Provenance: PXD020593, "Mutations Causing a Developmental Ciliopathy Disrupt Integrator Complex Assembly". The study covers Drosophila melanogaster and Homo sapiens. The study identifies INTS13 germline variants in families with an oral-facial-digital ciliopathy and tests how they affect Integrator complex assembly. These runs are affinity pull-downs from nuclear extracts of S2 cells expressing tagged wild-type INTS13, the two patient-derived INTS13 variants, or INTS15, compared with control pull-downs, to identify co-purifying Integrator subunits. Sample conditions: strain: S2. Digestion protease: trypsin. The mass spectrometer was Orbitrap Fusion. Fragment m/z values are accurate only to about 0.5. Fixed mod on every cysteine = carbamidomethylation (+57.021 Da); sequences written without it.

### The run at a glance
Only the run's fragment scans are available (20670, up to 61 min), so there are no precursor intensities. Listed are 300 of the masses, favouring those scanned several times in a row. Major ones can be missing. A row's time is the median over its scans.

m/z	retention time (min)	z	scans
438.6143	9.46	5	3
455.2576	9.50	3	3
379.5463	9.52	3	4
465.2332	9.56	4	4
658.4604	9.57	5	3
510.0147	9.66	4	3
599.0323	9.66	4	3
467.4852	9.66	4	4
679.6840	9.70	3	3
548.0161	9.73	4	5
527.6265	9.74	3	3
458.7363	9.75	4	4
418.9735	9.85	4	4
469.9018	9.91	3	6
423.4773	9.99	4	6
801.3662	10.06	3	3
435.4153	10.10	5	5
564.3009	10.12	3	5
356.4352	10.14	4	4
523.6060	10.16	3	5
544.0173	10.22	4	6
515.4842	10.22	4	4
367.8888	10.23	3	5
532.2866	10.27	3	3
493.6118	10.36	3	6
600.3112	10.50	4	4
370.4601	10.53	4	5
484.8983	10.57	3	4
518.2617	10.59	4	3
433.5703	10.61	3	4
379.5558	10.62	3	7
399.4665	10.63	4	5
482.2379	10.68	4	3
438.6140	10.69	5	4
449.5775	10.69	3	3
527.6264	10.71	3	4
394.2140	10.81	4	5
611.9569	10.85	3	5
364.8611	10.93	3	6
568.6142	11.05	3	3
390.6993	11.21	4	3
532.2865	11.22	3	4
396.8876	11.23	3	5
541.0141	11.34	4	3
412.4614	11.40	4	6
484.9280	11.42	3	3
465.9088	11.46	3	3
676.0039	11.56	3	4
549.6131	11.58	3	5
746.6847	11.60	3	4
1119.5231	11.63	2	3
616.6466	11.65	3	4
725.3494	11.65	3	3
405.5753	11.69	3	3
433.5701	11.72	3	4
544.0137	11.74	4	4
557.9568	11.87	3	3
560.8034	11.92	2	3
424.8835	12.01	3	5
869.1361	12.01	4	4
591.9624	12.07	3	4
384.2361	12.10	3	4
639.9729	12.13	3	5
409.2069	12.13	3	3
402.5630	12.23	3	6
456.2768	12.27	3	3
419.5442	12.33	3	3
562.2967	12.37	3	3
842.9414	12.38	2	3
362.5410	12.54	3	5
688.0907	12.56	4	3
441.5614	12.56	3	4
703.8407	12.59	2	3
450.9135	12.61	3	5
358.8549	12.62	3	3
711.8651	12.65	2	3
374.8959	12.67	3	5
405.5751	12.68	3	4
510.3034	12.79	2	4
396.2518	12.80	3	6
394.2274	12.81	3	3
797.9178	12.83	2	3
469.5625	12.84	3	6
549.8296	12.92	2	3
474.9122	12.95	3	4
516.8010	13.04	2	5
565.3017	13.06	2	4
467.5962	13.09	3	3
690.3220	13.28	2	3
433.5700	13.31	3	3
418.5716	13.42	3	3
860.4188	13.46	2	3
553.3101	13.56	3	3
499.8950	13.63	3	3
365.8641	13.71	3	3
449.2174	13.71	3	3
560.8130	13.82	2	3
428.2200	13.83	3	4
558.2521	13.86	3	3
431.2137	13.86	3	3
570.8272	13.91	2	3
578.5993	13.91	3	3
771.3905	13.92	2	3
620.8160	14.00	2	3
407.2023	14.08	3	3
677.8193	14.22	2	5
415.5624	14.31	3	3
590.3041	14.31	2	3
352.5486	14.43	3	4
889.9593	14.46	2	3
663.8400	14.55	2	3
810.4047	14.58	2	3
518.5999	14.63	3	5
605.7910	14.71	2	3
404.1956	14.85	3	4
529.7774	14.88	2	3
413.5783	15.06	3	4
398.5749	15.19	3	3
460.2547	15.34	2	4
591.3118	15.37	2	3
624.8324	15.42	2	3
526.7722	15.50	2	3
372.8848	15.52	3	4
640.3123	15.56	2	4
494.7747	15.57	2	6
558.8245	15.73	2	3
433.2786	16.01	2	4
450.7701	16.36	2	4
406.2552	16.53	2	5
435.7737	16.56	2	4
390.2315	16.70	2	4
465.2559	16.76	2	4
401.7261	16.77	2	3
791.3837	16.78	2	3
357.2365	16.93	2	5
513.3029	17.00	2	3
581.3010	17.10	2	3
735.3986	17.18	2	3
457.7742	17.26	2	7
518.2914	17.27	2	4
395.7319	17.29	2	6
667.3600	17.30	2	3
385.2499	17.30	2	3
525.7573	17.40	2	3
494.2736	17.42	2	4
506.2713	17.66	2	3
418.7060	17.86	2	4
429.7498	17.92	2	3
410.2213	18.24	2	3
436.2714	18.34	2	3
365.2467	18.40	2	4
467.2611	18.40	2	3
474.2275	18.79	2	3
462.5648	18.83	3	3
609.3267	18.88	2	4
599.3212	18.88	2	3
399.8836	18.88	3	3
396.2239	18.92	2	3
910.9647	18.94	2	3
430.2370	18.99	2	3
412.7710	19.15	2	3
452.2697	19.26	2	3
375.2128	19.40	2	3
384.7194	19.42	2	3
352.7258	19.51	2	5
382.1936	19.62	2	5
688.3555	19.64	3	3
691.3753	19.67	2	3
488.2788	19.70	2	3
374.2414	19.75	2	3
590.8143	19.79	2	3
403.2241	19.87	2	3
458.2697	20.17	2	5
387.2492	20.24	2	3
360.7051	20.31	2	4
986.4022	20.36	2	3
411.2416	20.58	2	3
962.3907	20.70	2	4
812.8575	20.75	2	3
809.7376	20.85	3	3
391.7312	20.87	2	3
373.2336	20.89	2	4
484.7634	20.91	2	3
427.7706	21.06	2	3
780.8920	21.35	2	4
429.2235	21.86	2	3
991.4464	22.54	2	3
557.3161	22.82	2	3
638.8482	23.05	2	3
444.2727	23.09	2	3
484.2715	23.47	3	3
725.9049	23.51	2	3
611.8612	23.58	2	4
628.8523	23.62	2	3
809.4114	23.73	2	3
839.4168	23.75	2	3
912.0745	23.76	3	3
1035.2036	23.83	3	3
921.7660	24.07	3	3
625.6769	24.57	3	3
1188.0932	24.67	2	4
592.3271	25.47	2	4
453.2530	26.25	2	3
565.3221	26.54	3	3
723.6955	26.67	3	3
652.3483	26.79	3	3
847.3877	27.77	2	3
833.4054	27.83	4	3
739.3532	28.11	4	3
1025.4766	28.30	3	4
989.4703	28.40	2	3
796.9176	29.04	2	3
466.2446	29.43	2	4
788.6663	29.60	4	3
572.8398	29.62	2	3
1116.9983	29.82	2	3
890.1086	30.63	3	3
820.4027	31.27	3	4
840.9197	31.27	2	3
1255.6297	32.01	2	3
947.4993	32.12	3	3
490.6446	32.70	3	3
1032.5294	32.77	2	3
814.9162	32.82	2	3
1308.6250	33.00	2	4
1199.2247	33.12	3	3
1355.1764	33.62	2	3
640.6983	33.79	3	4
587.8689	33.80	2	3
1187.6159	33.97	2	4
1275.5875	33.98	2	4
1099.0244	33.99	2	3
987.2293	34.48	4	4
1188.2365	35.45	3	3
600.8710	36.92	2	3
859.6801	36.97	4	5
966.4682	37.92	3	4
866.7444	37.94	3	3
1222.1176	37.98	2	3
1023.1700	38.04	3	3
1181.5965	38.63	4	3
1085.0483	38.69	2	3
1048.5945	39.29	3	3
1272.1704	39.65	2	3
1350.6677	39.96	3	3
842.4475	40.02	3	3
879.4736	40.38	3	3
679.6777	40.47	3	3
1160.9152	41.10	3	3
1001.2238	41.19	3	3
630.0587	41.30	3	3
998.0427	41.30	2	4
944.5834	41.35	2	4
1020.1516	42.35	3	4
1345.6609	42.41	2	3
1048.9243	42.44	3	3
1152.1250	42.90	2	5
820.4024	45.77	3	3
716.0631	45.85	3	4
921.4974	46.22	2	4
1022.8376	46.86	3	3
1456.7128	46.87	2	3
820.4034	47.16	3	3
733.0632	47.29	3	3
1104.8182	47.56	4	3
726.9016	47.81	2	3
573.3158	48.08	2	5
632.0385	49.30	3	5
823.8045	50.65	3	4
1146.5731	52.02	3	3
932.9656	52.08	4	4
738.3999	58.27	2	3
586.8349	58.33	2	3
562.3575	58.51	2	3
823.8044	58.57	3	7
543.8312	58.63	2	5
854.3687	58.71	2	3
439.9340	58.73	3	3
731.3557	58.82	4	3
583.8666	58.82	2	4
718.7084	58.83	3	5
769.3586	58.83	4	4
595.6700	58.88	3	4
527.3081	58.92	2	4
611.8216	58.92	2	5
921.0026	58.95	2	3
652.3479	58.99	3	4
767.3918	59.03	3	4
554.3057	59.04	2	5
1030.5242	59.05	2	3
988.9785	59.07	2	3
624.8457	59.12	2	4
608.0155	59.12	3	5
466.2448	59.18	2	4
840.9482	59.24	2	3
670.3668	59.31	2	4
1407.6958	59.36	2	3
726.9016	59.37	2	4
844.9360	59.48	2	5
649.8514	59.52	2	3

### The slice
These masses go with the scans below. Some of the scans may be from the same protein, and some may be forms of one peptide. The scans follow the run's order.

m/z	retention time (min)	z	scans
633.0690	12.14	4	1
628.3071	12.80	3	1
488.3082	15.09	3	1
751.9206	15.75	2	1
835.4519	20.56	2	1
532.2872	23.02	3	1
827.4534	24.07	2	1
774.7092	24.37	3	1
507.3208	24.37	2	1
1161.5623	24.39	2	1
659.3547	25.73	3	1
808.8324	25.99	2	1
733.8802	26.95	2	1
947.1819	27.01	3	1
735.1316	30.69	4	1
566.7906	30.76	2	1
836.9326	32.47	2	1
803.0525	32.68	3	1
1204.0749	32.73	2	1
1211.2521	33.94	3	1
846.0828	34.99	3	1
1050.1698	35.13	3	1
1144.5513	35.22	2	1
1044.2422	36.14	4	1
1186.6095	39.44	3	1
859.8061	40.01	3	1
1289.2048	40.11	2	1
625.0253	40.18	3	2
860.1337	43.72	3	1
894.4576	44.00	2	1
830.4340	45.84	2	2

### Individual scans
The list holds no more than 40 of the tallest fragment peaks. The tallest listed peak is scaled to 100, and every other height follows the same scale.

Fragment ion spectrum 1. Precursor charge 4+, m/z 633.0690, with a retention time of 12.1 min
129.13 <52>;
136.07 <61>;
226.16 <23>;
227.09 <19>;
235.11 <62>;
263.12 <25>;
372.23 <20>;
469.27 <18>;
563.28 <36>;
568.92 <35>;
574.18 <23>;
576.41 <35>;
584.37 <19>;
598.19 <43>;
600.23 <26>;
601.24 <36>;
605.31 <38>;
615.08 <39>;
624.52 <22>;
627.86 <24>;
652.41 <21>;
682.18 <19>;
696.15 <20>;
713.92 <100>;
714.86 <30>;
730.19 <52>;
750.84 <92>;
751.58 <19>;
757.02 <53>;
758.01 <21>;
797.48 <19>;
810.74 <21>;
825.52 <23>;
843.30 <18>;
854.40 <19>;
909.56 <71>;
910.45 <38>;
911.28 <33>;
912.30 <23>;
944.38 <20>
Putative peptide: VYQPSHPAHPAAHPQGPPPPGAYR
Conf.: 0.99
From: Histone gene-specific epigenetic repressor in late S phase, isoform A (Hers, Q9VWC0)
Peak labels: 563.28 -> y5, 854.40 -> y8 +PPP, 568.92 -> y11++ +PQG, 757.02 -> y15++, 825.52 -> y16++ +H, 909.56 -> y18++ +PA, 652.41 -> y19+++ +H, 713.92 -> y21+++ +PS, 810.74 -> y23+++ +YQ, 263.12 -> b2 +VY, 235.11 -> a2, 136.07 -> Y immonium

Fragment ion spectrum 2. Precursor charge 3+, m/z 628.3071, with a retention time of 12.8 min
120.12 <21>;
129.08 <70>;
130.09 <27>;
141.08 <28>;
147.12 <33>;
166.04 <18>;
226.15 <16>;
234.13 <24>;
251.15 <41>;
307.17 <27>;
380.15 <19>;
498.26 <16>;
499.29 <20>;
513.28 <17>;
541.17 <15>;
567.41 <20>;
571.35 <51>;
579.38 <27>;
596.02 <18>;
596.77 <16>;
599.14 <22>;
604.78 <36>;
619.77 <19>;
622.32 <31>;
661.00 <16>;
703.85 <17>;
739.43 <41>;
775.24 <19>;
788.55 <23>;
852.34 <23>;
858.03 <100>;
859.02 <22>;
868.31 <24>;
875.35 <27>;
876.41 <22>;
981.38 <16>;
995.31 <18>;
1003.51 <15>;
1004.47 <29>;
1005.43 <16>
Putative peptide: APPRPQQLHYCEVCK
Conf.: 0.90
From: Zinc-finger protein at 72D, isoform B (Zn72D, Q86BI3)
Peak labels: 147.12 -> y1 +K, 307.17 -> y2 +C, 995.31 -> y7, 498.26 -> y7++, 858.03 -> y13++, 604.78 -> y14+++ +P, 775.24 -> b7, 513.28 -> b9++ +LH, 739.43 -> b12++ +YCE, 129.08 -> y1-H2O, 141.08 -> a2, 622.32 -> p-H2O+++

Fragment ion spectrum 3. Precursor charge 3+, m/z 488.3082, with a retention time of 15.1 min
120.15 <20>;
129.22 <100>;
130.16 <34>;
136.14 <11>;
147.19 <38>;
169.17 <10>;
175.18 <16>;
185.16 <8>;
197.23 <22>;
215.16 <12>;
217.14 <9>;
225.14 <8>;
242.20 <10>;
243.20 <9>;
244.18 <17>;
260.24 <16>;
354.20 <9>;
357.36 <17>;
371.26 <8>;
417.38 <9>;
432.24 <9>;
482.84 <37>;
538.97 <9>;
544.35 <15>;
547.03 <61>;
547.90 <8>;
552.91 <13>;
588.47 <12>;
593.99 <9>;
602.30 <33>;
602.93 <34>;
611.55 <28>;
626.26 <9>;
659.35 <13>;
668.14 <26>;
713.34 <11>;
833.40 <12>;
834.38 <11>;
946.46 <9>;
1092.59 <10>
Putative peptide: KIEPVNRPGLVLK
Conf.: 0.99
From: Polycomb protein Sfmbt (Sfmbt, Q9VK33)
Peak labels: 147.19 -> y1 +K, 260.24 -> y2 +L, 626.26 -> y6, 1092.59 -> y10, 547.03 -> y10++, 611.55 -> y11++ +E, 668.14 -> y12++ +I, 242.20 -> b2 +KI, 371.26 -> b3 +E, 552.91 -> b10++, 602.30 -> b11++ +V, 129.22 -> y1-H2O, 225.14 -> b2-NH3, 354.20 -> b3-NH3

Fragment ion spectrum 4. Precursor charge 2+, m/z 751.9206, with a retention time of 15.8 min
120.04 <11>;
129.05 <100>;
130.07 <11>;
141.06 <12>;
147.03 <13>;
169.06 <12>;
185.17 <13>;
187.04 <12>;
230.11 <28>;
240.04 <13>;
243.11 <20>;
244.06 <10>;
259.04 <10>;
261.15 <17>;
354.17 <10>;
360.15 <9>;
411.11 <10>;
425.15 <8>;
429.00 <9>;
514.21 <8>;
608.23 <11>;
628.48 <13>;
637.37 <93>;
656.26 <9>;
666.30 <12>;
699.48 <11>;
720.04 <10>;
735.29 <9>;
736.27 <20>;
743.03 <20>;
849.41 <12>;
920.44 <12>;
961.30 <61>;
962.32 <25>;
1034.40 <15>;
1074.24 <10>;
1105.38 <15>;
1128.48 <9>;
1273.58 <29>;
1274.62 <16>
Putative peptide: TKPAANAIQFTVNK
Conf.: 0.99
From: Ribonucleoside-diphosphate reductase large subunit (RnrL, P48591)
Peak labels: 147.03 -> y1 +K, 261.15 -> y2 +N, 360.15 -> y3 +V, 608.23 -> y5 +FT, 736.27 -> y6 +Q, 849.41 -> y7 +I, 425.15 -> y7++, 920.44 -> y8 +A, 1034.40 -> y9 +N, 1105.38 -> y10 +A, 1273.58 -> y12 +PA, 637.37 -> y12++, 230.11 -> b2 +TK, 129.05 -> y1-H2O, 243.11 -> y2-H2O, 743.03 -> p-H2O++, 120.04 -> F immonium, 1274.62 -> y12 M+1

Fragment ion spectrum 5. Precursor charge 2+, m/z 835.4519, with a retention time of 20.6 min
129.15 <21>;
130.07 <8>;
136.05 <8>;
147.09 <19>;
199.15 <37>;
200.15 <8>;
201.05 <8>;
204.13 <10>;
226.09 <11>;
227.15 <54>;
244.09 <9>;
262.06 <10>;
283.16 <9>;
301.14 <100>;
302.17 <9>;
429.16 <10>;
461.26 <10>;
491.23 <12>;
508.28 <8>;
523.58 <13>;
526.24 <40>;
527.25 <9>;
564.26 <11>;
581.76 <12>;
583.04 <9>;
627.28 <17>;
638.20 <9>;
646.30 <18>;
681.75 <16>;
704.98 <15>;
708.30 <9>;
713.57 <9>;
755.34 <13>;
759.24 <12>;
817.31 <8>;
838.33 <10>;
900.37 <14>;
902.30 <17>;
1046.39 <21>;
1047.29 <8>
Putative peptide: ILLSNNLM[Oxidation]QTPQPGK
Conf.: 0.99
From: Transcription factor Jra (Jra, P18289)
Peak labels: 147.09 -> y1 +K, 204.13 -> y2 +G, 301.14 -> y3 +P, 429.16 -> y4 +Q, 526.24 -> y5 +P, 627.28 -> y6 +T, 755.34 -> y7 +Q, 902.30 -> y8 +M[Oxidation], 227.15 -> b2 +IL, 129.15 -> y1-H2O, 283.16 -> y3-H2O, 638.20 -> b6-NH3, 199.15 -> a2, 508.28 -> y5-H2O or y9++, 527.25 -> y5 M+1

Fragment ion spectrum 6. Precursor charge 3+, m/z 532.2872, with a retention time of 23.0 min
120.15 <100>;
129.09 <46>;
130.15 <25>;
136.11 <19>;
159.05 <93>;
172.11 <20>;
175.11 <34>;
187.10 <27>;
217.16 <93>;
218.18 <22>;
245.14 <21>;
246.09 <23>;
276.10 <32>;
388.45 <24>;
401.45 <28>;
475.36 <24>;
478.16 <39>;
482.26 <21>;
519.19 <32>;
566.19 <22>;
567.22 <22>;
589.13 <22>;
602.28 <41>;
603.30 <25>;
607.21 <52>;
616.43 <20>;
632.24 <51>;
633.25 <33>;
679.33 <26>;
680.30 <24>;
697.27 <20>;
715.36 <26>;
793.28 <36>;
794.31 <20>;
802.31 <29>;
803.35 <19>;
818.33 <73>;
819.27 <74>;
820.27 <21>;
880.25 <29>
Putative peptide: KLFVGGLSWETTEK
Conf.: 0.99
From: RNA-binding protein squid (sqd, Q08473)
Peak labels: 276.10 -> y2 +EK, 478.16 -> y4 +TT, 607.21 -> y5 +E, 793.28 -> y6 +W, 880.25 -> y7 +S, 602.28 -> b6, 715.36 -> b7 +L, 802.31 -> b8 +S, 129.09 -> y1-H2O, 589.13 -> y5-H2O, 120.15 -> F immonium, 159.05 -> W immonium, 794.31 -> y6 M+1, 803.35 -> b8 M+1

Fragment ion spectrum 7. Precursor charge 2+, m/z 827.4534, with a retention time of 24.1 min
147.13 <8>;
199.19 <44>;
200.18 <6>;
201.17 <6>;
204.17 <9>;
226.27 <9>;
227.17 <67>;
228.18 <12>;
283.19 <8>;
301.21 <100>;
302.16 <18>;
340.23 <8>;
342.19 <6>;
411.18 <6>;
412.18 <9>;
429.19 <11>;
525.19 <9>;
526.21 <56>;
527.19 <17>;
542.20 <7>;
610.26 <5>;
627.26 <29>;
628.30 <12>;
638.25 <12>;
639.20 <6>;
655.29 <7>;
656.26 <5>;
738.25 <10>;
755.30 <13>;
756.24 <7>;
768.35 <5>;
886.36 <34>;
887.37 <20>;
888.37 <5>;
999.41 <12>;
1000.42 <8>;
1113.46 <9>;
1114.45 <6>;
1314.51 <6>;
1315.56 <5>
Against scan 5, this peptide measures about 16.00 Da lighter. Shared peaks include that scan's b2, y1, y2, y3, y4, y5, y6 and y7. Moved by the same mass: scan 5's y8 to 886.36.
Putative peptide: ILLSNNLMQTPQPGK
Conf.: 0.99
From: Transcription factor Jra (Jra, P18289)
Peak labels: 147.13 -> y1 +K, 204.17 -> y2 +G, 301.21 -> y3 +P, 429.19 -> y4 +Q, 526.21 -> y5 +P, 627.26 -> y6 +T, 755.30 -> y7 +Q, 886.36 -> y8 +M, 999.41 -> y9 +L, 1113.46 -> y10 +N, 1314.51 -> y12 +SN, 227.17 -> b2 +IL, 340.23 -> b3 +L, 655.29 -> b6 +SNN, 768.35 -> b7 +L, 283.19 -> y3-H2O, 411.18 -> y4-H2O, 412.18 -> y4-NH3, 610.26 -> y6-NH3, 738.25 -> y7-NH3, 638.25 -> b6-NH3, 199.19 -> a2, 527.19 -> y5 M+1, 628.30 -> y6 M+1, 639.20 -> b6-NH3 M+1, 756.24 -> y7 M+1, 887.37 -> y8 M+1, 1000.42 -> y9 M+1, 1114.45 -> y10 M+1, 1315.56 -> y12 M+1

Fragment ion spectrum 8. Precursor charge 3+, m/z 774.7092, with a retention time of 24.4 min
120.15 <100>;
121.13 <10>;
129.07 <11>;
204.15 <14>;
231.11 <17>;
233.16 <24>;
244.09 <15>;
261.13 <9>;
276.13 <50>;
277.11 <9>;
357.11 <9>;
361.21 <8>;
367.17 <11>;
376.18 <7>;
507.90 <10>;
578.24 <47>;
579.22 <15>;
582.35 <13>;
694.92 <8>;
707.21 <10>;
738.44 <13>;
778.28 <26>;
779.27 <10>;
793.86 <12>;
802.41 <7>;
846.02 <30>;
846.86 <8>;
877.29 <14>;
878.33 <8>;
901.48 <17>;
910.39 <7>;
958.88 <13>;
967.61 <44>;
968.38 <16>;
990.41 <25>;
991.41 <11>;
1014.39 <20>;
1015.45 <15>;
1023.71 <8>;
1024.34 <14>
Putative peptide: GAFIDQSQSFNIHVAEPNYGK
Conf.: 0.99
From: Ribonucleoside-diphosphate reductase large subunit (RnrL, P48591)
Peak labels: 204.15 -> y2 +GK, 367.17 -> y3 +Y, 578.24 -> y5 +PN, 707.21 -> y6 +E, 778.28 -> y7 +A, 877.29 -> y8 +V, 1014.39 -> y9 +H, 507.90 -> y9++, 694.92 -> y12++ +FNI, 738.44 -> y13++ +S, 802.41 -> y14++ +Q, 846.02 -> y15++ +S, 910.39 -> y16++ +Q, 967.61 -> y17++ +D, 1024.34 -> y18++ +I, 129.07 -> b2 +GA, 276.13 -> b3 +F, 361.21 -> a4, 120.15 -> F immonium, 579.22 -> y5 M+1, 779.27 -> y7 M+1, 878.33 -> y8 M+1, 1015.45 -> y9 M+1

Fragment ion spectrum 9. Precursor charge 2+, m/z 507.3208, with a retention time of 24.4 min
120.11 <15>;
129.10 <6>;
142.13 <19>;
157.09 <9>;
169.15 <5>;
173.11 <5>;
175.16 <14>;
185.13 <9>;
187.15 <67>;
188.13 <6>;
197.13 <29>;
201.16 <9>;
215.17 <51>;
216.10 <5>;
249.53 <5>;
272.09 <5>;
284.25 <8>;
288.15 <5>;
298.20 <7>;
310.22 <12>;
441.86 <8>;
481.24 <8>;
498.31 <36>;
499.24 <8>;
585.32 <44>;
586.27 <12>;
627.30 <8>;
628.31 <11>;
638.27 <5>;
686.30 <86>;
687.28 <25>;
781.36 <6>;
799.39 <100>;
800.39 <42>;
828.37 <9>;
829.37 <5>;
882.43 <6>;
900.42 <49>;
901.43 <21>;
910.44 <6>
Putative peptide: ITLTSPLLR
Conf.: 0.99
From: Zinc-finger protein at 72D, isoform B (Zn72D, Q86BI3)
Peak labels: 175.16 -> y1 +R, 288.15 -> y2 +L, 249.53 -> y4++ +PL, 585.32 -> y5 +S, 686.30 -> y6 +T, 799.39 -> y7 +L, 900.42 -> y8 +T, 215.17 -> b2 +IT, 157.09 -> y1-H2O, 481.24 -> y4-NH3, 284.25 -> y5-H2O++, 781.36 -> y7-H2O, 882.43 -> y8-H2O, 441.86 -> y8-H2O++, 197.13 -> b2-H2O, 310.22 -> b3-H2O, 187.15 -> a2, 586.27 -> y5 M+1, 687.28 -> y6 M+1, 800.39 -> y7 M+1, 901.43 -> y8 M+1

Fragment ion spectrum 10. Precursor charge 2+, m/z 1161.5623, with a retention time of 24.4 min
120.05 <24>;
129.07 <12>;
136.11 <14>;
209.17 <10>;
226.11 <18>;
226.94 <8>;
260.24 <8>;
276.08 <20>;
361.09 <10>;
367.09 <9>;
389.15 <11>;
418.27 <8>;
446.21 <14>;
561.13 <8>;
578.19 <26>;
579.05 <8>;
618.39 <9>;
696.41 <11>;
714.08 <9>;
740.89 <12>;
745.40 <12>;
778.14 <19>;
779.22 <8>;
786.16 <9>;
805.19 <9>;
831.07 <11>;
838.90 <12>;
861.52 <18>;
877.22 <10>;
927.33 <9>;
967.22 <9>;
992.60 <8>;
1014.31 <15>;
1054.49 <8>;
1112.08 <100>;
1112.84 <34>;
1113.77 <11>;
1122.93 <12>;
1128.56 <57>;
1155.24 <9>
The same neutral mass as scan 8, at another charge and at about the same time. The peaks in common include that scan's b2, b3, y3, y5, y7, y8 and y9.
Putative peptide: GAFIDQSQSFNIHVAEPNYGK
Conf.: 0.90
From: Ribonucleoside-diphosphate reductase large subunit (RnrL, P48591)
Peak labels: 367.09 -> y3 +YGK, 578.19 -> y5 +PN, 778.14 -> y7 +AE, 877.22 -> y8 +V, 1014.31 -> y9 +H, 129.07 -> b2 +GA, 276.08 -> b3 +F, 389.15 -> b4 +I, 561.13 -> y5-NH3, 361.09 -> a4, 120.05 -> F immonium, 136.11 -> Y immonium, 579.05 -> y5 M+1, 779.22 -> y7 M+1

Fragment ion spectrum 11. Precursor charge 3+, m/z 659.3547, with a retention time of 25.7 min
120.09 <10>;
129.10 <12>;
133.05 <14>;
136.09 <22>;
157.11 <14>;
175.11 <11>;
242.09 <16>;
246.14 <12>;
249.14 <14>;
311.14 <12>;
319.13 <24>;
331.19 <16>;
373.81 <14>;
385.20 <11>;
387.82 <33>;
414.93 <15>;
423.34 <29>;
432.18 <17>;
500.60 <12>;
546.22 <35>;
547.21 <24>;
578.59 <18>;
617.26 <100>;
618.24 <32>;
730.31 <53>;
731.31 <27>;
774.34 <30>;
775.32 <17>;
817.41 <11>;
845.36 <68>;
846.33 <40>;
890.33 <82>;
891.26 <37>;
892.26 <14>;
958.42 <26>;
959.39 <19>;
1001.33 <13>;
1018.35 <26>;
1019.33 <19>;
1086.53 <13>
Putative peptide: NPVHVNLALQCIANIGSR
Conf.: 0.99
From: AP-2 complex subunit alpha (AP-2alpha, P91926)
Peak labels: 175.11 -> y1 +R, 319.13 -> y3 +GS, 432.18 -> y4 +I, 546.22 -> y5 +N, 617.26 -> y6 +A, 730.31 -> y7 +I, 890.33 -> y8 +C, 1018.35 -> y9 +Q, 311.14 -> b3 +NPV, 331.19 -> b6++ +HVN, 774.34 -> b7 +L, 387.82 -> b7++, 845.36 -> b8 +A, 423.34 -> b8++, 958.42 -> b9 +L, 1086.53 -> b10 +Q, 157.11 -> y1-H2O, 817.41 -> a8, 618.24 -> y6 M+1, 731.31 -> y7 M+1, 775.32 -> b7 M+1, 846.33 -> b8 M+1, 891.26 -> y8 M+1, 959.39 -> b9 M+1, 1019.33 -> y9 M+1

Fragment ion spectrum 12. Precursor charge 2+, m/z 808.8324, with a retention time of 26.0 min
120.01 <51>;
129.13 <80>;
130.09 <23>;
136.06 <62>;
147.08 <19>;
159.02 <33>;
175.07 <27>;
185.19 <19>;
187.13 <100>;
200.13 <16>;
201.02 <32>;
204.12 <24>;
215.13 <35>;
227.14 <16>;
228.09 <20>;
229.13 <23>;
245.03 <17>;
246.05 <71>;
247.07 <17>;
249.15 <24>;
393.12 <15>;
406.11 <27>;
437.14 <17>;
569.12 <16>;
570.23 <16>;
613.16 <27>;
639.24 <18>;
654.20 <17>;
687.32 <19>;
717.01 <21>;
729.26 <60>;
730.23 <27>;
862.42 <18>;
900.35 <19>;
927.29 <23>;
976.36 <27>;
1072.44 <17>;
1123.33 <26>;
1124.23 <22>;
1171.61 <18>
Putative peptide: MNFTFDEYYSDGK
Conf.: 0.99
From: Polycomb protein Sfmbt (Sfmbt, Q9VK33)
Peak labels: 147.08 -> y1 +K, 204.12 -> y2 +G, 406.11 -> y4 +SD, 569.12 -> y5 +Y, 976.36 -> y8 +DEY, 1123.33 -> y9 +F, 246.05 -> b2 +MN, 393.12 -> b3 +F, 129.13 -> y1-H2O, 228.09 -> b2-H2O, 229.13 -> b2-NH3, 613.16 -> a5 or y10++, 120.01 -> F immonium, 136.06 -> Y immonium, 1124.23 -> y9 M+1

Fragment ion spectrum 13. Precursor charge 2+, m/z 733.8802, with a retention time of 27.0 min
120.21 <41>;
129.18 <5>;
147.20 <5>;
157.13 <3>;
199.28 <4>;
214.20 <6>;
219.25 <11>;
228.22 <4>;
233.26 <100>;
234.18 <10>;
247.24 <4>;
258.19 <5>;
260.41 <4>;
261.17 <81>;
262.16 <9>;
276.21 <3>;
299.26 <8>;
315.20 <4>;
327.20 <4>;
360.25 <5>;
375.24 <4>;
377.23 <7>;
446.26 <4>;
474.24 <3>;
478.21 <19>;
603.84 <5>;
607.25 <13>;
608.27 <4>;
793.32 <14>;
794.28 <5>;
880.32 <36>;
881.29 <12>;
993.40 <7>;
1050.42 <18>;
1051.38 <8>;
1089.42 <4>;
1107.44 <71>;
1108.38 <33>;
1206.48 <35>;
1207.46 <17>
Relative to scan 6, the neutral mass is about 128.09 Da lighter. Recurring here: scan 6's y2, y4, y5, y6 and y7. Shifted by that mass: scan 6's b6 to 474.24 (b5 here).
Putative peptide: LFVGGLSWETTEK
Conf.: 0.99
From: RNA-binding protein squid (sqd, Q08473)
Peak labels: 147.20 -> y1 +K, 276.21 -> y2 +E, 377.23 -> y3 +T, 478.21 -> y4 +T, 607.25 -> y5 +E, 793.32 -> y6 +W, 880.32 -> y7 +S, 993.40 -> y8 +L, 1050.42 -> y9 +G, 1107.44 -> y10 +G, 1206.48 -> y11 +V, 603.84 -> y11++, 261.17 -> b2 +LF, 360.25 -> b3 +V, 474.24 -> b5 +GG, 129.18 -> y1-H2O, 258.19 -> y2-H2O, 1089.42 -> y10-H2O, 233.26 -> a2, 446.26 -> a5, 120.21 -> F immonium, 608.27 -> y5 M+1, 794.28 -> y6 M+1, 881.29 -> y7 M+1, 1051.38 -> y9 M+1, 1108.38 -> y10 M+1, 1207.46 -> y11 M+1

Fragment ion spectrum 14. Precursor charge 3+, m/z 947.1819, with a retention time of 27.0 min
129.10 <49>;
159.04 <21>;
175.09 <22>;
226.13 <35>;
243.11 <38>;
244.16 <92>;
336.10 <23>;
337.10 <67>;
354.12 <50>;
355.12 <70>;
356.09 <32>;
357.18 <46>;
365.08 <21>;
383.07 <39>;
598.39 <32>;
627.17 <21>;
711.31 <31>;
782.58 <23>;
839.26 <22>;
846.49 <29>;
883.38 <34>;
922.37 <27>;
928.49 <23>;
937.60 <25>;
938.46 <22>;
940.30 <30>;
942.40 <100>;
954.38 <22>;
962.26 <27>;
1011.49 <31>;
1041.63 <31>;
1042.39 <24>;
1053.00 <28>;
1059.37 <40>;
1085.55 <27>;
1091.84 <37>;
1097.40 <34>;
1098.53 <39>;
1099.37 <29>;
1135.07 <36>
Putative peptide: MKTPVSAAANLSIQNAGSSGATAIQIIPK
Conf.: 0.90
From: Transcription factor Jra (Jra, P18289)
Peak labels: 244.16 -> y2 +PK, 357.18 -> y3 +I, 598.39 -> y5 +QI, 711.31 -> y6 +I, 782.58 -> y7 +A, 883.38 -> y8 +T, 1011.49 -> y10 +GA, 1098.53 -> y11 +S, 129.10 -> y1-H2O, 226.13 -> y2-H2O, 937.60 -> y9-NH3, 627.17 -> b6-NH3, 839.26 -> b9-H2O, 954.38 -> y9 or b10-NH3, 1099.37 -> y11 M+1

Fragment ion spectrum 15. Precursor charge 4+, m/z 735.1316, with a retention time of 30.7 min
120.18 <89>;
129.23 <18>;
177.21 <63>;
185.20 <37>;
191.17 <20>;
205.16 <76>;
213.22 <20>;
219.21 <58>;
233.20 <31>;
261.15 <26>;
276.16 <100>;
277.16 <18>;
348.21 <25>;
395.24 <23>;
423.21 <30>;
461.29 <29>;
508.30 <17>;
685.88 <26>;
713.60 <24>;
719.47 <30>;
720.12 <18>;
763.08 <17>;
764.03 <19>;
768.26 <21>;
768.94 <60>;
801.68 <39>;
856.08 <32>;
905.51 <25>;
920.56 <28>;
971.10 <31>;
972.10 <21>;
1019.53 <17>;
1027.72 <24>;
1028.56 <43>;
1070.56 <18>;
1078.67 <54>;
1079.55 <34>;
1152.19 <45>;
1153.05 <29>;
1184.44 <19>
Putative peptide: GFAFIVFTNTEAIDKVSAADEHIINSK
Conf.: 0.99
From: RNA-binding protein squid (sqd, Q08473)
Peak labels: 348.21 -> y3 +NSK, 461.29 -> y4 +I, 856.08 -> y16++, 920.56 -> y17++ +E, 971.10 -> y18++ +T, 685.88 -> y19+++ +N, 1078.67 -> y20++ +T, 719.47 -> y20+++, 1152.19 -> y21++ +F, 801.68 -> y22+++ +V, 205.16 -> b2 +GF, 276.16 -> b3 +A, 423.21 -> b4 +F, 177.21 -> a2, 395.24 -> a4, 508.30 -> a5, 1070.56 -> a10, 764.03 -> y14++ or b14++, 120.18 -> F immonium

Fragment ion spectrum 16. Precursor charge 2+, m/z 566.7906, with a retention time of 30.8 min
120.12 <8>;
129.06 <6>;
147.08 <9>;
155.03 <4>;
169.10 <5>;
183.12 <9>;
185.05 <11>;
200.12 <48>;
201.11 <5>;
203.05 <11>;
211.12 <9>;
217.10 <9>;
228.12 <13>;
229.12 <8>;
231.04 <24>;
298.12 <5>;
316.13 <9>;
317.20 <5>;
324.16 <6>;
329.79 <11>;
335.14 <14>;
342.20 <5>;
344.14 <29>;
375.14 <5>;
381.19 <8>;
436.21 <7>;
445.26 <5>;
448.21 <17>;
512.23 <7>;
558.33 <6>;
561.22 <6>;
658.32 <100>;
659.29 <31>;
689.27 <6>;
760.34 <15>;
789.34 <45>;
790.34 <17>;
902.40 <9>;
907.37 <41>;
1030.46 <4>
Putative peptide: DDIMPLLGMK
Conf.: 0.99
From: Polycomb protein Sfmbt (Sfmbt, Q9VK33)
Peak labels: 147.08 -> y1 +K, 335.14 -> y3 +GM, 448.21 -> y4 +L, 561.22 -> y5 +L, 658.32 -> y6 +P, 329.79 -> y6++, 789.34 -> y7 +M, 902.40 -> y8 +I, 231.04 -> b2 +DD, 344.14 -> b3 +I, 129.06 -> y1-H2O, 203.05 -> a2, 316.13 -> a3, 659.29 -> y6 M+1, 790.34 -> y7 M+1

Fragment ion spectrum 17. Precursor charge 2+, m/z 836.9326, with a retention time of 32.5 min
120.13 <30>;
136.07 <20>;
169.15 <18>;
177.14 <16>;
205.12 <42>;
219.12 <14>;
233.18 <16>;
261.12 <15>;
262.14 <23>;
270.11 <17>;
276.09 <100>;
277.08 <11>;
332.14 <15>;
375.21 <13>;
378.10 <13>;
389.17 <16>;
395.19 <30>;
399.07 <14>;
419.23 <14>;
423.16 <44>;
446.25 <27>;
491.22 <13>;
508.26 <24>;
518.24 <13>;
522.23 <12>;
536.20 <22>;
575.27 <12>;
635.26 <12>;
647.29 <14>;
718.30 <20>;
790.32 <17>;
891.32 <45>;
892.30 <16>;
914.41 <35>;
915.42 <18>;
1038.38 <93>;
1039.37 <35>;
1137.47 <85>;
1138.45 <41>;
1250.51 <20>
Against scan 15, this peptide measures about 1264.65 Da lighter. Recurring here: scan 15's b2, b3 and b4.
Putative peptide: GFAFIVFTNTEAIDK
Conf.: 0.99
From: RNA-binding protein squid (sqd, Q08473)
Peak labels: 262.14 -> y2 +DK, 375.21 -> y3 +I, 446.25 -> y4 +A, 575.27 -> y5 +E, 790.32 -> y7 +NT, 891.32 -> y8 +T, 1038.38 -> y9 +F, 1137.47 -> y10 +V, 1250.51 -> y11 +I, 205.12 -> b2 +GF, 276.09 -> b3 +A, 423.16 -> b4 +F, 536.20 -> b5 +I, 635.26 -> b6 +V, 518.24 -> b5-H2O, 177.14 -> a2, 508.26 -> a5, 120.13 -> F immonium, 892.30 -> y8 M+1, 1039.37 -> y9 M+1, 1138.45 -> y10 M+1

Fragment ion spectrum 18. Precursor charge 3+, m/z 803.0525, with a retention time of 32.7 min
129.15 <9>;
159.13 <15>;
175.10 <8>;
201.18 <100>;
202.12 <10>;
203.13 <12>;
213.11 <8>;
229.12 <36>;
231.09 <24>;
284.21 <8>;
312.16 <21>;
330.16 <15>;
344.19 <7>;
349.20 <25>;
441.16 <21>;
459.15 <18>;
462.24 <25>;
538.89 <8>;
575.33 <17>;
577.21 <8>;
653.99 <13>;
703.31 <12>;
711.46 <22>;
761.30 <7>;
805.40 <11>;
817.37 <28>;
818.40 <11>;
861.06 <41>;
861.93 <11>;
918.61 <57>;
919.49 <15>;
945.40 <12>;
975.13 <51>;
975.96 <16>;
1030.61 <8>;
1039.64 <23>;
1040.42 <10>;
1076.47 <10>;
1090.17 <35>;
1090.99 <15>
Putative peptide: DLTELDLWDDDMKNQIISSR
Conf.: 0.99
From: Ribonucleoside-diphosphate reductase large subunit (RnrL, P48591)
Peak labels: 175.10 -> y1 +R, 349.20 -> y3 +SS, 462.24 -> y4 +I, 575.33 -> y5 +I, 703.31 -> y6 +Q, 817.37 -> y7 +N, 945.40 -> y8 +K, 1076.47 -> y9 +M, 538.89 -> y9++, 653.99 -> y11++ +DD, 711.46 -> y12++ +D, 861.06 -> y14++ +LW, 918.61 -> y15++ +D, 975.13 -> y16++ +L, 1039.64 -> y17++ +E, 1090.17 -> y18++ +T, 229.12 -> b2 +DL, 330.16 -> b3 +T, 459.15 -> b4 +E, 344.19 -> b6++ +LD, 312.16 -> b3-H2O, 441.16 -> b4-H2O, 201.18 -> a2, 159.13 -> W immonium, 818.40 -> y7 M+1

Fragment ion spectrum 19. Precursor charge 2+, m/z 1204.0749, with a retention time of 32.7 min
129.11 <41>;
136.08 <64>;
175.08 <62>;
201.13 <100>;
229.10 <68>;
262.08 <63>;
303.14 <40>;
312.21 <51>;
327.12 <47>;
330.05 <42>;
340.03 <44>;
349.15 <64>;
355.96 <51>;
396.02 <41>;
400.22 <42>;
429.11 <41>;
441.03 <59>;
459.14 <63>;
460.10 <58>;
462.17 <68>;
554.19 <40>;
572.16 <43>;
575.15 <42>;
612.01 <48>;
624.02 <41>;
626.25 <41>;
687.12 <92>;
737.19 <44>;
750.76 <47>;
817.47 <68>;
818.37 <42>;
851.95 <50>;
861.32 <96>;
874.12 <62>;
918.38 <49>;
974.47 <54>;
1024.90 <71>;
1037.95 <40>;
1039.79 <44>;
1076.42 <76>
The same neutral mass as scan 18, at another charge and at about the same time. Shared peaks include scan 18's b4, y1, y3, y4, y5, y7, y9 and y15++.
Putative peptide: DLTELDLWDDDMKNQIISSR
Conf.: 0.99
From: Ribonucleoside-diphosphate reductase large subunit (RnrL, P48591)
Peak labels: 175.08 -> y1 +R, 262.08 -> y2 +S, 349.15 -> y3 +S, 462.17 -> y4 +I, 575.15 -> y5 +I, 817.47 -> y7 +NQ, 1076.42 -> y9 +MK, 918.38 -> y15++, 229.10 -> b2 +DL, 330.05 -> b3 +T, 459.14 -> b4 +E, 572.16 -> b5 +L, 687.12 -> b6 +D, 554.19 -> b5-H2O, 201.13 -> a2, 818.37 -> y7 M+1

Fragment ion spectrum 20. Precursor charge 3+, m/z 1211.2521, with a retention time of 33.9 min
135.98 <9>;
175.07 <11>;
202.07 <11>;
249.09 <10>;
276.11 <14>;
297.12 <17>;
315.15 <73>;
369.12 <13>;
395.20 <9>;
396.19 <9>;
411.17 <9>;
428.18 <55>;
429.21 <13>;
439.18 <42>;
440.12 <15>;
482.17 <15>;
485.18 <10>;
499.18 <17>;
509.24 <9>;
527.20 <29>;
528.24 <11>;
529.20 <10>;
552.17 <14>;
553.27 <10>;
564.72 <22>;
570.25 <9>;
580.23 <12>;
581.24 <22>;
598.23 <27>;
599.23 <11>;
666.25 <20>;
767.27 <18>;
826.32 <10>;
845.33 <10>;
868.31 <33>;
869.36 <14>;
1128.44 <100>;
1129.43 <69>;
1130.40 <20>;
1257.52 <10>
Putative peptide: NSLLVAPMPTASTAQIMGNNESFEPYTTNIYTR
Conf.: 0.90
From: Ribonucleoside-diphosphate reductase large subunit (RnrL, P48591)
Peak labels: 175.07 -> y1 +R, 276.11 -> y2 +T, 439.18 -> y3 +Y, 552.17 -> y4 +I, 666.25 -> y5 +N, 767.27 -> y6 +T, 868.31 -> y7 +T, 1128.44 -> y9 +PY, 564.72 -> y9++, 1257.52 -> y10 +E, 202.07 -> b2 +NS, 315.15 -> b3 +L, 428.18 -> b4 +L, 527.20 -> b5 +V, 598.23 -> b6 +A, 826.32 -> b8 +PM, 297.12 -> b3-H2O, 411.17 -> b4-NH3, 509.24 -> b5-H2O, 580.23 -> b6-H2O, 581.24 -> b6-NH3, 499.18 -> a5, 570.25 -> a6, 135.98 -> Y immonium, 429.21 -> b4 M+1, 440.12 -> y3 M+1, 528.24 -> b5 M+1, 599.23 -> b6 M+1, 869.36 -> y7 M+1, 1129.43 -> y9 M+1

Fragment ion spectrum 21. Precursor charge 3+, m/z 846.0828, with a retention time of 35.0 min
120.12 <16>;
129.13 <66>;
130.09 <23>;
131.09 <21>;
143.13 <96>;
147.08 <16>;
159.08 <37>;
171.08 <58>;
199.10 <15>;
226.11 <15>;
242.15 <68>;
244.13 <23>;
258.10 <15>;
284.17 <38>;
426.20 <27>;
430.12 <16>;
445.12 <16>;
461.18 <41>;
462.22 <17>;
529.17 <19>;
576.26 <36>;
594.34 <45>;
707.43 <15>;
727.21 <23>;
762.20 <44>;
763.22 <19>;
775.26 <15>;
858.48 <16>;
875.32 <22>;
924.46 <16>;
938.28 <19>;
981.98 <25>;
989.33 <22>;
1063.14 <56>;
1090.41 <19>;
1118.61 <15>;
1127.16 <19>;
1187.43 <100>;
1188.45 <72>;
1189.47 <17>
Putative peptide: GILQYDMWDKVPTNLWDWQK
Conf.: 0.99
From: Ribonucleoside-diphosphate reductase large subunit (RnrL, P48591)
Peak labels: 147.08 -> y1 +K, 461.18 -> y3 +WQ, 576.26 -> y4 +D, 762.20 -> y5 +W, 875.32 -> y6 +L, 989.33 -> y7 +N, 1090.41 -> y8 +T, 1187.43 -> y9 +P, 594.34 -> y9++, 858.48 -> y13++, 1063.14 -> y16++ +YDM, 1127.16 -> y17++ +Q, 171.08 -> b2 +GI, 284.17 -> b3 +L, 258.10 -> y2-NH3, 143.13 -> a2, 159.08 -> W immonium, 462.22 -> y3 M+1, 763.22 -> y5 M+1, 1188.45 -> y9 M+1

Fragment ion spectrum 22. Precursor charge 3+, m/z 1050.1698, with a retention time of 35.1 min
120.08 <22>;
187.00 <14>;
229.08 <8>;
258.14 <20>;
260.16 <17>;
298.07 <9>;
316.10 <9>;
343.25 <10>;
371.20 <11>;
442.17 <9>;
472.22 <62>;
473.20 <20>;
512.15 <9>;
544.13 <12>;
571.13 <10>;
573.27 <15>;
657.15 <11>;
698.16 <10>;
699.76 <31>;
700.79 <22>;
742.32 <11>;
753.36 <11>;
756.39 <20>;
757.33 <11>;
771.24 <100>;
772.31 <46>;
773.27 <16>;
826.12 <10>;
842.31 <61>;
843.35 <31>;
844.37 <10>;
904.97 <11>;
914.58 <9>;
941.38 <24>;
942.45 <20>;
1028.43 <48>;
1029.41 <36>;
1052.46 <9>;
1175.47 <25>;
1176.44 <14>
Putative peptide: GEAIAMQSHCPTDIIDSFFSVAPTTPDLK
Conf.: 0.99
From: RE52507p (Incenp, Q8IGP7)
Peak labels: 260.16 -> y2 +LK, 472.22 -> y4 +PD, 771.24 -> y7 +PTT, 842.31 -> y8 +A, 941.38 -> y9 +V, 1028.43 -> y10 +S, 1175.47 -> y11 +F, 187.00 -> b2 +GE, 258.14 -> b3 +A, 371.20 -> b4 +I, 442.17 -> b5 +A, 699.76 -> b13++, 756.39 -> b14++ +I, 753.36 -> y7-H2O, 904.97 -> b17-H2O++, 573.27 -> y5 or b6, 1052.46 -> b19-NH3++ or b19-H2O++, 120.08 -> F immonium, 473.20 -> y4 M+1, 772.31 -> y7 M+1, 843.35 -> y8 M+1, 1029.41 -> y10 M+1, 1176.44 -> y11 M+1

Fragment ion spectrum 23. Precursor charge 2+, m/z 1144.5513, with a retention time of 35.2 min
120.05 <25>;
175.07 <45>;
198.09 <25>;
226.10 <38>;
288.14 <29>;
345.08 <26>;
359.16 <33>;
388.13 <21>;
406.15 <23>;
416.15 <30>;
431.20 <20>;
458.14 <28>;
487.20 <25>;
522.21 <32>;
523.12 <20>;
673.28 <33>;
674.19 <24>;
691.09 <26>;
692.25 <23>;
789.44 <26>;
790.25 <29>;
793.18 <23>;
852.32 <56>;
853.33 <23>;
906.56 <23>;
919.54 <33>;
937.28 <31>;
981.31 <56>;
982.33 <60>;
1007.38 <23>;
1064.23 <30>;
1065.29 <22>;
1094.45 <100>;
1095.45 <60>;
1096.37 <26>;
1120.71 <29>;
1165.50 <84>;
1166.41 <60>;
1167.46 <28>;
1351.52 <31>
Putative peptide: AFGSAQEFVWALESNEYAIR
Conf.: 0.99
From: Coatomer subunit beta' (beta'COP, O62621)
Peak labels: 175.07 -> y1 +R, 288.14 -> y2 +I, 359.16 -> y3 +A, 522.21 -> y4 +Y, 852.32 -> y7 +SNE, 981.31 -> y8 +E, 1094.45 -> y9 +L, 1165.50 -> y10 +A, 1351.52 -> y11 +W, 1007.38 -> y17++, 691.09 -> b7, 937.28 -> b9 +FV, 345.08 -> b4-H2O, 416.15 -> b5-H2O, 673.28 -> b7-H2O, 406.15 -> a5, 120.05 -> F immonium, 853.33 -> y7 M+1, 1095.45 -> y9 M+1, 1166.41 -> y10 M+1

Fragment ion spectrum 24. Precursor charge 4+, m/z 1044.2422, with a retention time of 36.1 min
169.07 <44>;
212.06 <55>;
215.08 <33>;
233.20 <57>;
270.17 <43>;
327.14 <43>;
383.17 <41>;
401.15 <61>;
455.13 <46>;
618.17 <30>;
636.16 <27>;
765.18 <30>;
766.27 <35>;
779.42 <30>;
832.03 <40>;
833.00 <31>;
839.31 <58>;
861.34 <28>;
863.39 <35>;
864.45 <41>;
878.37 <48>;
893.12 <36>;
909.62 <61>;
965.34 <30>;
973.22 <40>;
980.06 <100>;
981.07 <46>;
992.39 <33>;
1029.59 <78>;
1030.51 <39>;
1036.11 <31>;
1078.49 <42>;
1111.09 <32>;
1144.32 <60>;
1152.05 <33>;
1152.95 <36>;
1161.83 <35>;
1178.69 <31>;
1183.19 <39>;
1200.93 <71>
Putative peptide: LMGFGMQLLDQVDPNPDNMVCAGIIHTQSQQVGCLMR
Conf.: 0.90
From: AP-2 complex subunit alpha (AP-2alpha, P91926)
Peak labels: 636.16 -> y5, 863.39 -> y7 +QV, 1078.49 -> y9 +SQ, 779.42 -> y13++, 1029.59 -> y18++, 1152.05 -> y20++ +NM, 839.31 -> y22+++ +PD, 909.62 -> y24+++ +PN, 765.18 -> b7, 878.37 -> b8 +L, 401.15 -> y3-H2O, 861.34 -> b8-NH3, 618.17 -> y5-H2O or b11++

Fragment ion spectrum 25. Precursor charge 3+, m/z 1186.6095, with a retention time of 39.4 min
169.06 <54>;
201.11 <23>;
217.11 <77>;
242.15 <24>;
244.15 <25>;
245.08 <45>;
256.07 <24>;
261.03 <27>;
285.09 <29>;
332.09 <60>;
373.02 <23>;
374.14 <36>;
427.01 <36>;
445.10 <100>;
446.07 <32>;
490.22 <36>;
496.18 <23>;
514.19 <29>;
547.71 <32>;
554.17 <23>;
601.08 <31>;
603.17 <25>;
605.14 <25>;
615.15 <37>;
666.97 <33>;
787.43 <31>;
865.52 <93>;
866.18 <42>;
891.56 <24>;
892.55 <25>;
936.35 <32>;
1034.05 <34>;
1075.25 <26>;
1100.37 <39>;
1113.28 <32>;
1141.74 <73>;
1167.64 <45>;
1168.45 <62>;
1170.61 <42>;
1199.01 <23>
Putative peptide: IMEALSSGFLINGPGLLDPCEKDPTDALLELTK
Conf.: 0.90
From: Zinc-finger protein at 72D, isoform B (Zn72D, Q86BI3)
Peak labels: 490.22 -> y4, 603.17 -> y5 +L, 787.43 -> y7 +AL, 1100.37 -> y10 +PTD, 865.52 -> y15++, 1113.28 -> y20++, 1141.74 -> y21++ +G, 1199.01 -> y22++ +N, 245.08 -> b2 +IM, 374.14 -> b3 +E, 445.10 -> b4 +A, 936.35 -> b9, 217.11 -> a2, 446.07 -> b4 M+1

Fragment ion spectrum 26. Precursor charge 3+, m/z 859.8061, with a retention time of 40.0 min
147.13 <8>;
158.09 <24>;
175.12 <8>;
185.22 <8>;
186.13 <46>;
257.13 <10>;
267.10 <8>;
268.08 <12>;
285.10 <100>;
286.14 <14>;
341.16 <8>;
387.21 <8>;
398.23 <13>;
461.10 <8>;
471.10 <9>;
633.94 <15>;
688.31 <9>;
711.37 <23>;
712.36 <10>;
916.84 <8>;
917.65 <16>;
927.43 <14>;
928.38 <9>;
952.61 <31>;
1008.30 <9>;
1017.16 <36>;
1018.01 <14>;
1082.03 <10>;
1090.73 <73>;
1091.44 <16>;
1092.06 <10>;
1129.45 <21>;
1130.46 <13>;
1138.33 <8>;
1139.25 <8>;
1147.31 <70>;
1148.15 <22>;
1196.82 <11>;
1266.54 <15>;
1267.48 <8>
Putative peptide: NAVLFEAINLIIHSDSEPNLLVR
Conf.: 0.99
From: AP-2 complex subunit alpha (AP-2alpha, P91926)
Peak labels: 175.12 -> y1 +R, 387.21 -> y3 +LV, 711.37 -> y6 +PNL, 927.43 -> y8 +SE, 1129.45 -> y10 +SD, 1266.54 -> y11 +H, 633.94 -> y11++, 916.84 -> y16++, 952.61 -> y17++ +A, 1017.16 -> y18++ +E, 1090.73 -> y19++ +F, 1147.31 -> y20++ +L, 1196.82 -> y21++ +V, 186.13 -> b2 +NA, 285.10 -> b3 +V, 398.23 -> b4 +L, 1138.33 -> y20-H2O++, 267.10 -> b3-H2O, 268.08 -> b3-NH3, 158.09 -> a2 or y1-NH3, 257.13 -> a3 or y2-NH3, 1082.03 -> y19-NH3++ or y19-H2O++, 712.36 -> y6 M+1, 928.38 -> y8 M+1, 1130.46 -> y10 M+1, 1267.48 -> y11 M+1

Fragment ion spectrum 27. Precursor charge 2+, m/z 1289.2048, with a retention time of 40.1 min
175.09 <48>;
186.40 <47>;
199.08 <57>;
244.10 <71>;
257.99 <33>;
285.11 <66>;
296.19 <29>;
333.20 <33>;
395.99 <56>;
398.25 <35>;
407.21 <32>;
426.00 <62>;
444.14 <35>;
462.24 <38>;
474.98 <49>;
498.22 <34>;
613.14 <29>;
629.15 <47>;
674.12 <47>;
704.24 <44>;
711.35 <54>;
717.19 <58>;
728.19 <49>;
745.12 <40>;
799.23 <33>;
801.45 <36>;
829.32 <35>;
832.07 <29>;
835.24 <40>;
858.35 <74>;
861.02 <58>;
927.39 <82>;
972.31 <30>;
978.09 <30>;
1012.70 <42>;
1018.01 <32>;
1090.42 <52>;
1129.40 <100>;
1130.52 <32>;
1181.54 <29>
The same neutral mass as scan 26, in a different charge state and at about the same time. Recurring here: scan 26's b3, b4, y1, y6, y8, y10 and y19++.
Putative peptide: NAVLFEAINLIIHSDSEPNLLVR
Conf.: 0.99
From: AP-2 complex subunit alpha (AP-2alpha, P91926)
Peak labels: 175.09 -> y1 +R, 711.35 -> y6, 927.39 -> y8 +SE, 1129.40 -> y10 +SD, 1090.42 -> y19++, 285.11 -> b3 +NAV, 398.25 -> b4 +L, 674.12 -> b6 +FE, 745.12 -> b7 +A, 858.35 -> b8 +I, 972.31 -> b9 +N, 728.19 -> b7-NH3, 1181.54 -> b11-NH3, 1130.52 -> y10 M+1

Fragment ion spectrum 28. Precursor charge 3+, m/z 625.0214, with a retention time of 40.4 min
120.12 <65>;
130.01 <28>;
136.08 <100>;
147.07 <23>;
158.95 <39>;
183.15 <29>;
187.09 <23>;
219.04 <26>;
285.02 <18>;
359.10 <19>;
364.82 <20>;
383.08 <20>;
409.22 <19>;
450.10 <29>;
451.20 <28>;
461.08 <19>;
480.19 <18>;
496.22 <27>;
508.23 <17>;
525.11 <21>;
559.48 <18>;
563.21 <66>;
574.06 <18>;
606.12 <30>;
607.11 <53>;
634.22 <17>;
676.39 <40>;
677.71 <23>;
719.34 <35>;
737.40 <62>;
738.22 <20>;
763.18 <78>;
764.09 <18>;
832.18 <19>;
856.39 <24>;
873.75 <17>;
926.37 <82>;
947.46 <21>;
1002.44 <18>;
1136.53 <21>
Putative peptide: QPLWVLPLYSLLSSEK
Conf.: 0.99
From: Probable ATP-dependent RNA helicase kurz (kz, O46072)
Peak labels: 147.07 -> y1 +K, 450.10 -> y4 +SSE, 563.21 -> y5 +L, 676.39 -> y6 +L, 763.18 -> y7 +S, 926.37 -> y8 +Y, 1136.53 -> y10 +PL, 525.11 -> b4, 737.40 -> b6 +VL, 947.46 -> b8 +PL, 130.01 -> y1-NH3, 508.23 -> b4-NH3, 719.34 -> b6-H2O, 136.08 -> Y immonium, 158.95 -> W immonium, 738.22 -> b6 M+1, 764.09 -> y7 M+1

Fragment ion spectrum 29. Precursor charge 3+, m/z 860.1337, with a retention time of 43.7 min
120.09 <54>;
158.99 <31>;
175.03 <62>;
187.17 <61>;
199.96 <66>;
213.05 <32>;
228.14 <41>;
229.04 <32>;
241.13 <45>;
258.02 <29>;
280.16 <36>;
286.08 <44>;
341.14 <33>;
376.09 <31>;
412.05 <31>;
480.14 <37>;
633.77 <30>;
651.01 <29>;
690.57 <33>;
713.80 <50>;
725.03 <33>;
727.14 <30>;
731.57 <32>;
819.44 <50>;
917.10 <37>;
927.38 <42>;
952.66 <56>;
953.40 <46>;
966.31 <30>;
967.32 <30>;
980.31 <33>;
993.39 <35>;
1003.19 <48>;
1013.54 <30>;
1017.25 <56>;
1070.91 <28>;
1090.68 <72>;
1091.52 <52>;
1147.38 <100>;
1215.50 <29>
Compared with scan 26, the neutral mass is about 0.98 Da heavier. Recurring here: that scan's y1, y8, y11++, y16++, y17++, y18++, y19++ and y20++.
Putative peptide: N[Deamidated]AVLFEAINLIIHSDSEPNLLVR
Conf.: 0.98
From: AP-2 complex subunit alpha (AP-2alpha, P91926)
Peak labels: 175.03 -> y1 +R, 927.38 -> y8, 633.77 -> y11++ +HSD, 690.57 -> y12++ +I, 917.10 -> y16++, 952.66 -> y17++ +A, 1017.25 -> y18++ +E, 1090.68 -> y19++ +F, 1147.38 -> y20++ +L, 187.17 -> b2 +N[Deamidated]A, 286.08 -> b3 +V, 158.99 -> a2, 258.02 -> a3, 120.09 -> F immonium

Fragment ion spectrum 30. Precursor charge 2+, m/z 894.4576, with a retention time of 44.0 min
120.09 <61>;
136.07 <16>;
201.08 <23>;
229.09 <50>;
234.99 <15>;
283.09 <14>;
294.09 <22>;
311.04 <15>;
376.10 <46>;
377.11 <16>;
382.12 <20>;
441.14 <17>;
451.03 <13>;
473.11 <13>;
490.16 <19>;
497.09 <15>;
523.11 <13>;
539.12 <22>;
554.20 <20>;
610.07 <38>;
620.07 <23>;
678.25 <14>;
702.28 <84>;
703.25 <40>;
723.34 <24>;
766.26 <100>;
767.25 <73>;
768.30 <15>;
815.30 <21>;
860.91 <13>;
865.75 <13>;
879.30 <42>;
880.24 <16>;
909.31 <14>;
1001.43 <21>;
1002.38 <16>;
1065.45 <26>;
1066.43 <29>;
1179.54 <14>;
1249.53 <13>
Putative peptide: DLFYALWIPDLFM[Oxidation]K
Conf.: 0.99
From: Ribonucleoside-diphosphate reductase large subunit (RnrL, P48591)
Peak labels: 294.09 -> y2 +M[Oxidation]K, 441.14 -> y3 +F, 554.20 -> y4 +L, 766.26 -> y6 +PD, 879.30 -> y7 +I, 1065.45 -> y8 +W, 1249.53 -> y10 +AL, 229.09 -> b2 +DL, 376.10 -> b3 +F, 539.12 -> b4 +Y, 610.07 -> b5 +A, 723.34 -> b6 +L, 909.31 -> b7 +W, 201.08 -> a2, 120.09 -> F immonium, 136.07 -> Y immonium, 377.11 -> b3 M+1, 880.24 -> y7 M+1

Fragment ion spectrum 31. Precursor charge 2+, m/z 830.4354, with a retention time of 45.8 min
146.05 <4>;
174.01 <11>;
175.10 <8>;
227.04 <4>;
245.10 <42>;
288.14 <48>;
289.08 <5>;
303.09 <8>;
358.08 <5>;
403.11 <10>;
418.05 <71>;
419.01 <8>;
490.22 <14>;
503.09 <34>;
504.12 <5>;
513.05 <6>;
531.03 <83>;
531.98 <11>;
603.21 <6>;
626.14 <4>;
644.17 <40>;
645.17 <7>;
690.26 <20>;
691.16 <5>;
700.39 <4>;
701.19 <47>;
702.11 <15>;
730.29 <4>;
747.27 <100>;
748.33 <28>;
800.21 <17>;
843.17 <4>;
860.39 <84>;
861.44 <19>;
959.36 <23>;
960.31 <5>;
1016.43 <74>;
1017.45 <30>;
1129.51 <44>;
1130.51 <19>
Putative peptide: [Acetyl]-MEDILGVLGSLSDLR
Conf.: 0.99
From: RE52507p (Incenp, Q8IGP7)
Peak labels: 288.14 -> y2 +LR, 403.11 -> y3 +D, 490.22 -> y4 +S, 603.21 -> y5 +L, 690.26 -> y6 +S, 747.27 -> y7 +G, 860.39 -> y8 +L, 959.36 -> y9 +V, 1016.43 -> y10 +G, 1129.51 -> y11 +L, 174.01 -> b1 +[Acetyl]-M, 303.09 -> b2 +E, 418.05 -> b3 +D, 531.03 -> b4 +I, 644.17 -> b5 +L, 701.19 -> b6 +G, 800.21 -> b7 +V, 730.29 -> y7-NH3, 513.05 -> b4-H2O, 626.14 -> b5-H2O, 146.05 -> a1, 503.09 -> a4, 419.01 -> b3 M+1, 531.98 -> b4 M+1, 645.17 -> b5 M+1, 691.16 -> y6 M+1, 702.11 -> b6 M+1, 748.33 -> y7 M+1, 861.44 -> y8 M+1, 960.31 -> y9 M+1, 1017.45 -> y10 M+1, 1130.51 -> y11 M+1

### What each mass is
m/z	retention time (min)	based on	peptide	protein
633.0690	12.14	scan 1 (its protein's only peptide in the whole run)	VYQPSHPAHPAAHPQGPPPPGAYR	Hers (rests on one peptide)
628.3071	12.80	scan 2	APPRPQQLHYCEVCK	Zn72D
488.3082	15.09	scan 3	KIEPVNRPGLVLK	Sfmbt
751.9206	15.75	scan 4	TKPAANAIQFTVNK	RnrL
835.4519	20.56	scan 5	ILLSNNLM[Oxidation]QTPQPGK	Jra
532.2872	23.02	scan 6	KLFVGGLSWETTEK	sqd
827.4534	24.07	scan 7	ILLSNNLMQTPQPGK	Jra
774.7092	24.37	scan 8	GAFIDQSQSFNIHVAEPNYGK	RnrL
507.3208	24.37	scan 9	ITLTSPLLR	Zn72D
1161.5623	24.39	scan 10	GAFIDQSQSFNIHVAEPNYGK	RnrL
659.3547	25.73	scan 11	NPVHVNLALQCIANIGSR	AP-2alpha
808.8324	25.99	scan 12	MNFTFDEYYSDGK	Sfmbt
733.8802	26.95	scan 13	LFVGGLSWETTEK	sqd
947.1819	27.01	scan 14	MKTPVSAAANLSIQNAGSSGATAIQIIPK	Jra
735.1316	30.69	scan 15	GFAFIVFTNTEAIDKVSAADEHIINSK	sqd
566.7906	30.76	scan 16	DDIMPLLGMK	Sfmbt
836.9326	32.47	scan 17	GFAFIVFTNTEAIDK	sqd
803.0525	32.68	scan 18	DLTELDLWDDDMKNQIISSR	RnrL
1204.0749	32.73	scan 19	DLTELDLWDDDMKNQIISSR	RnrL
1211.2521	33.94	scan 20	NSLLVAPMPTASTAQIMGNNESFEPYTTNIYTR	RnrL
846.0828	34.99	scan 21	GILQYDMWDKVPTNLWDWQK	RnrL
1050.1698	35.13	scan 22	GEAIAMQSHCPTDIIDSFFSVAPTTPDLK	Incenp
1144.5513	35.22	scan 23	AFGSAQEFVWALESNEYAIR	beta'COP
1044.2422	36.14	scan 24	LMGFGMQLLDQVDPNPDNMVCAGIIHTQSQQVGCLMR	AP-2alpha
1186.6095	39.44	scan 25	IMEALSSGFLINGPGLLDPCEKDPTDALLELTK	Zn72D
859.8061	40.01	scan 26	NAVLFEAINLIIHSDSEPNLLVR	AP-2alpha
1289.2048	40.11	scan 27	NAVLFEAINLIIHSDSEPNLLVR	AP-2alpha
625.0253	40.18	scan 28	QPLWVLPLYSLLSSEK	kz
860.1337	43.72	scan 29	N[Deamidated]AVLFEAINLIIHSDSEPNLLVR	AP-2alpha
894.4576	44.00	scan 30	DLFYALWIPDLFM[Oxidation]K	RnrL
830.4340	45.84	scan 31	[Acetyl]-MEDILGVLGSLSDLR	Incenp

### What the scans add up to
- Scans 2, 9 and 25: 3 peptides of Zinc-finger protein at 72D, isoform B (Zn72D, Q86BI3). These scans cover residues 197-211, 658-666 and 763-795 of its 884 residues.
- Scans 3, 12 and 16: 3 peptides of Polycomb protein Sfmbt (Sfmbt, Q9VK33). These scans cover residues 295-307, 782-794 and 1177-1186 of its 1220 residues.
- Scans 4, 8, 10, 18, 19, 20, 21 and 30: 6 peptides of Ribonucleoside-diphosphate reductase large subunit (RnrL, P48591). These scans cover residues 338-351, 575-594, 606-638, 655-674, 710-730 and 752-765 of its 812 residues.
- Scans 5, 7 and 14: 2 peptides of Transcription factor Jra (Jra, P18289). These scans cover residues 1-29 and 98-112 of its 289 residues.
- Scans 6, 13, 15 and 17: 4 peptides of RNA-binding protein squid (sqd, Q08473). These scans cover residues 57-70 and 98-124 of its 344 residues.
- Scans 11, 24, 26, 27 and 29: 3 peptides of AP-2 complex subunit alpha (AP-2alpha, P91926). These scans cover residues 123-140, 307-329 and 871-907 of its 940 residues.
- Scans 22 and 31: 2 peptides of RE52507p (Incenp, Q8IGP7). These scans cover residues 27-41 and 722-750 of its 781 residues.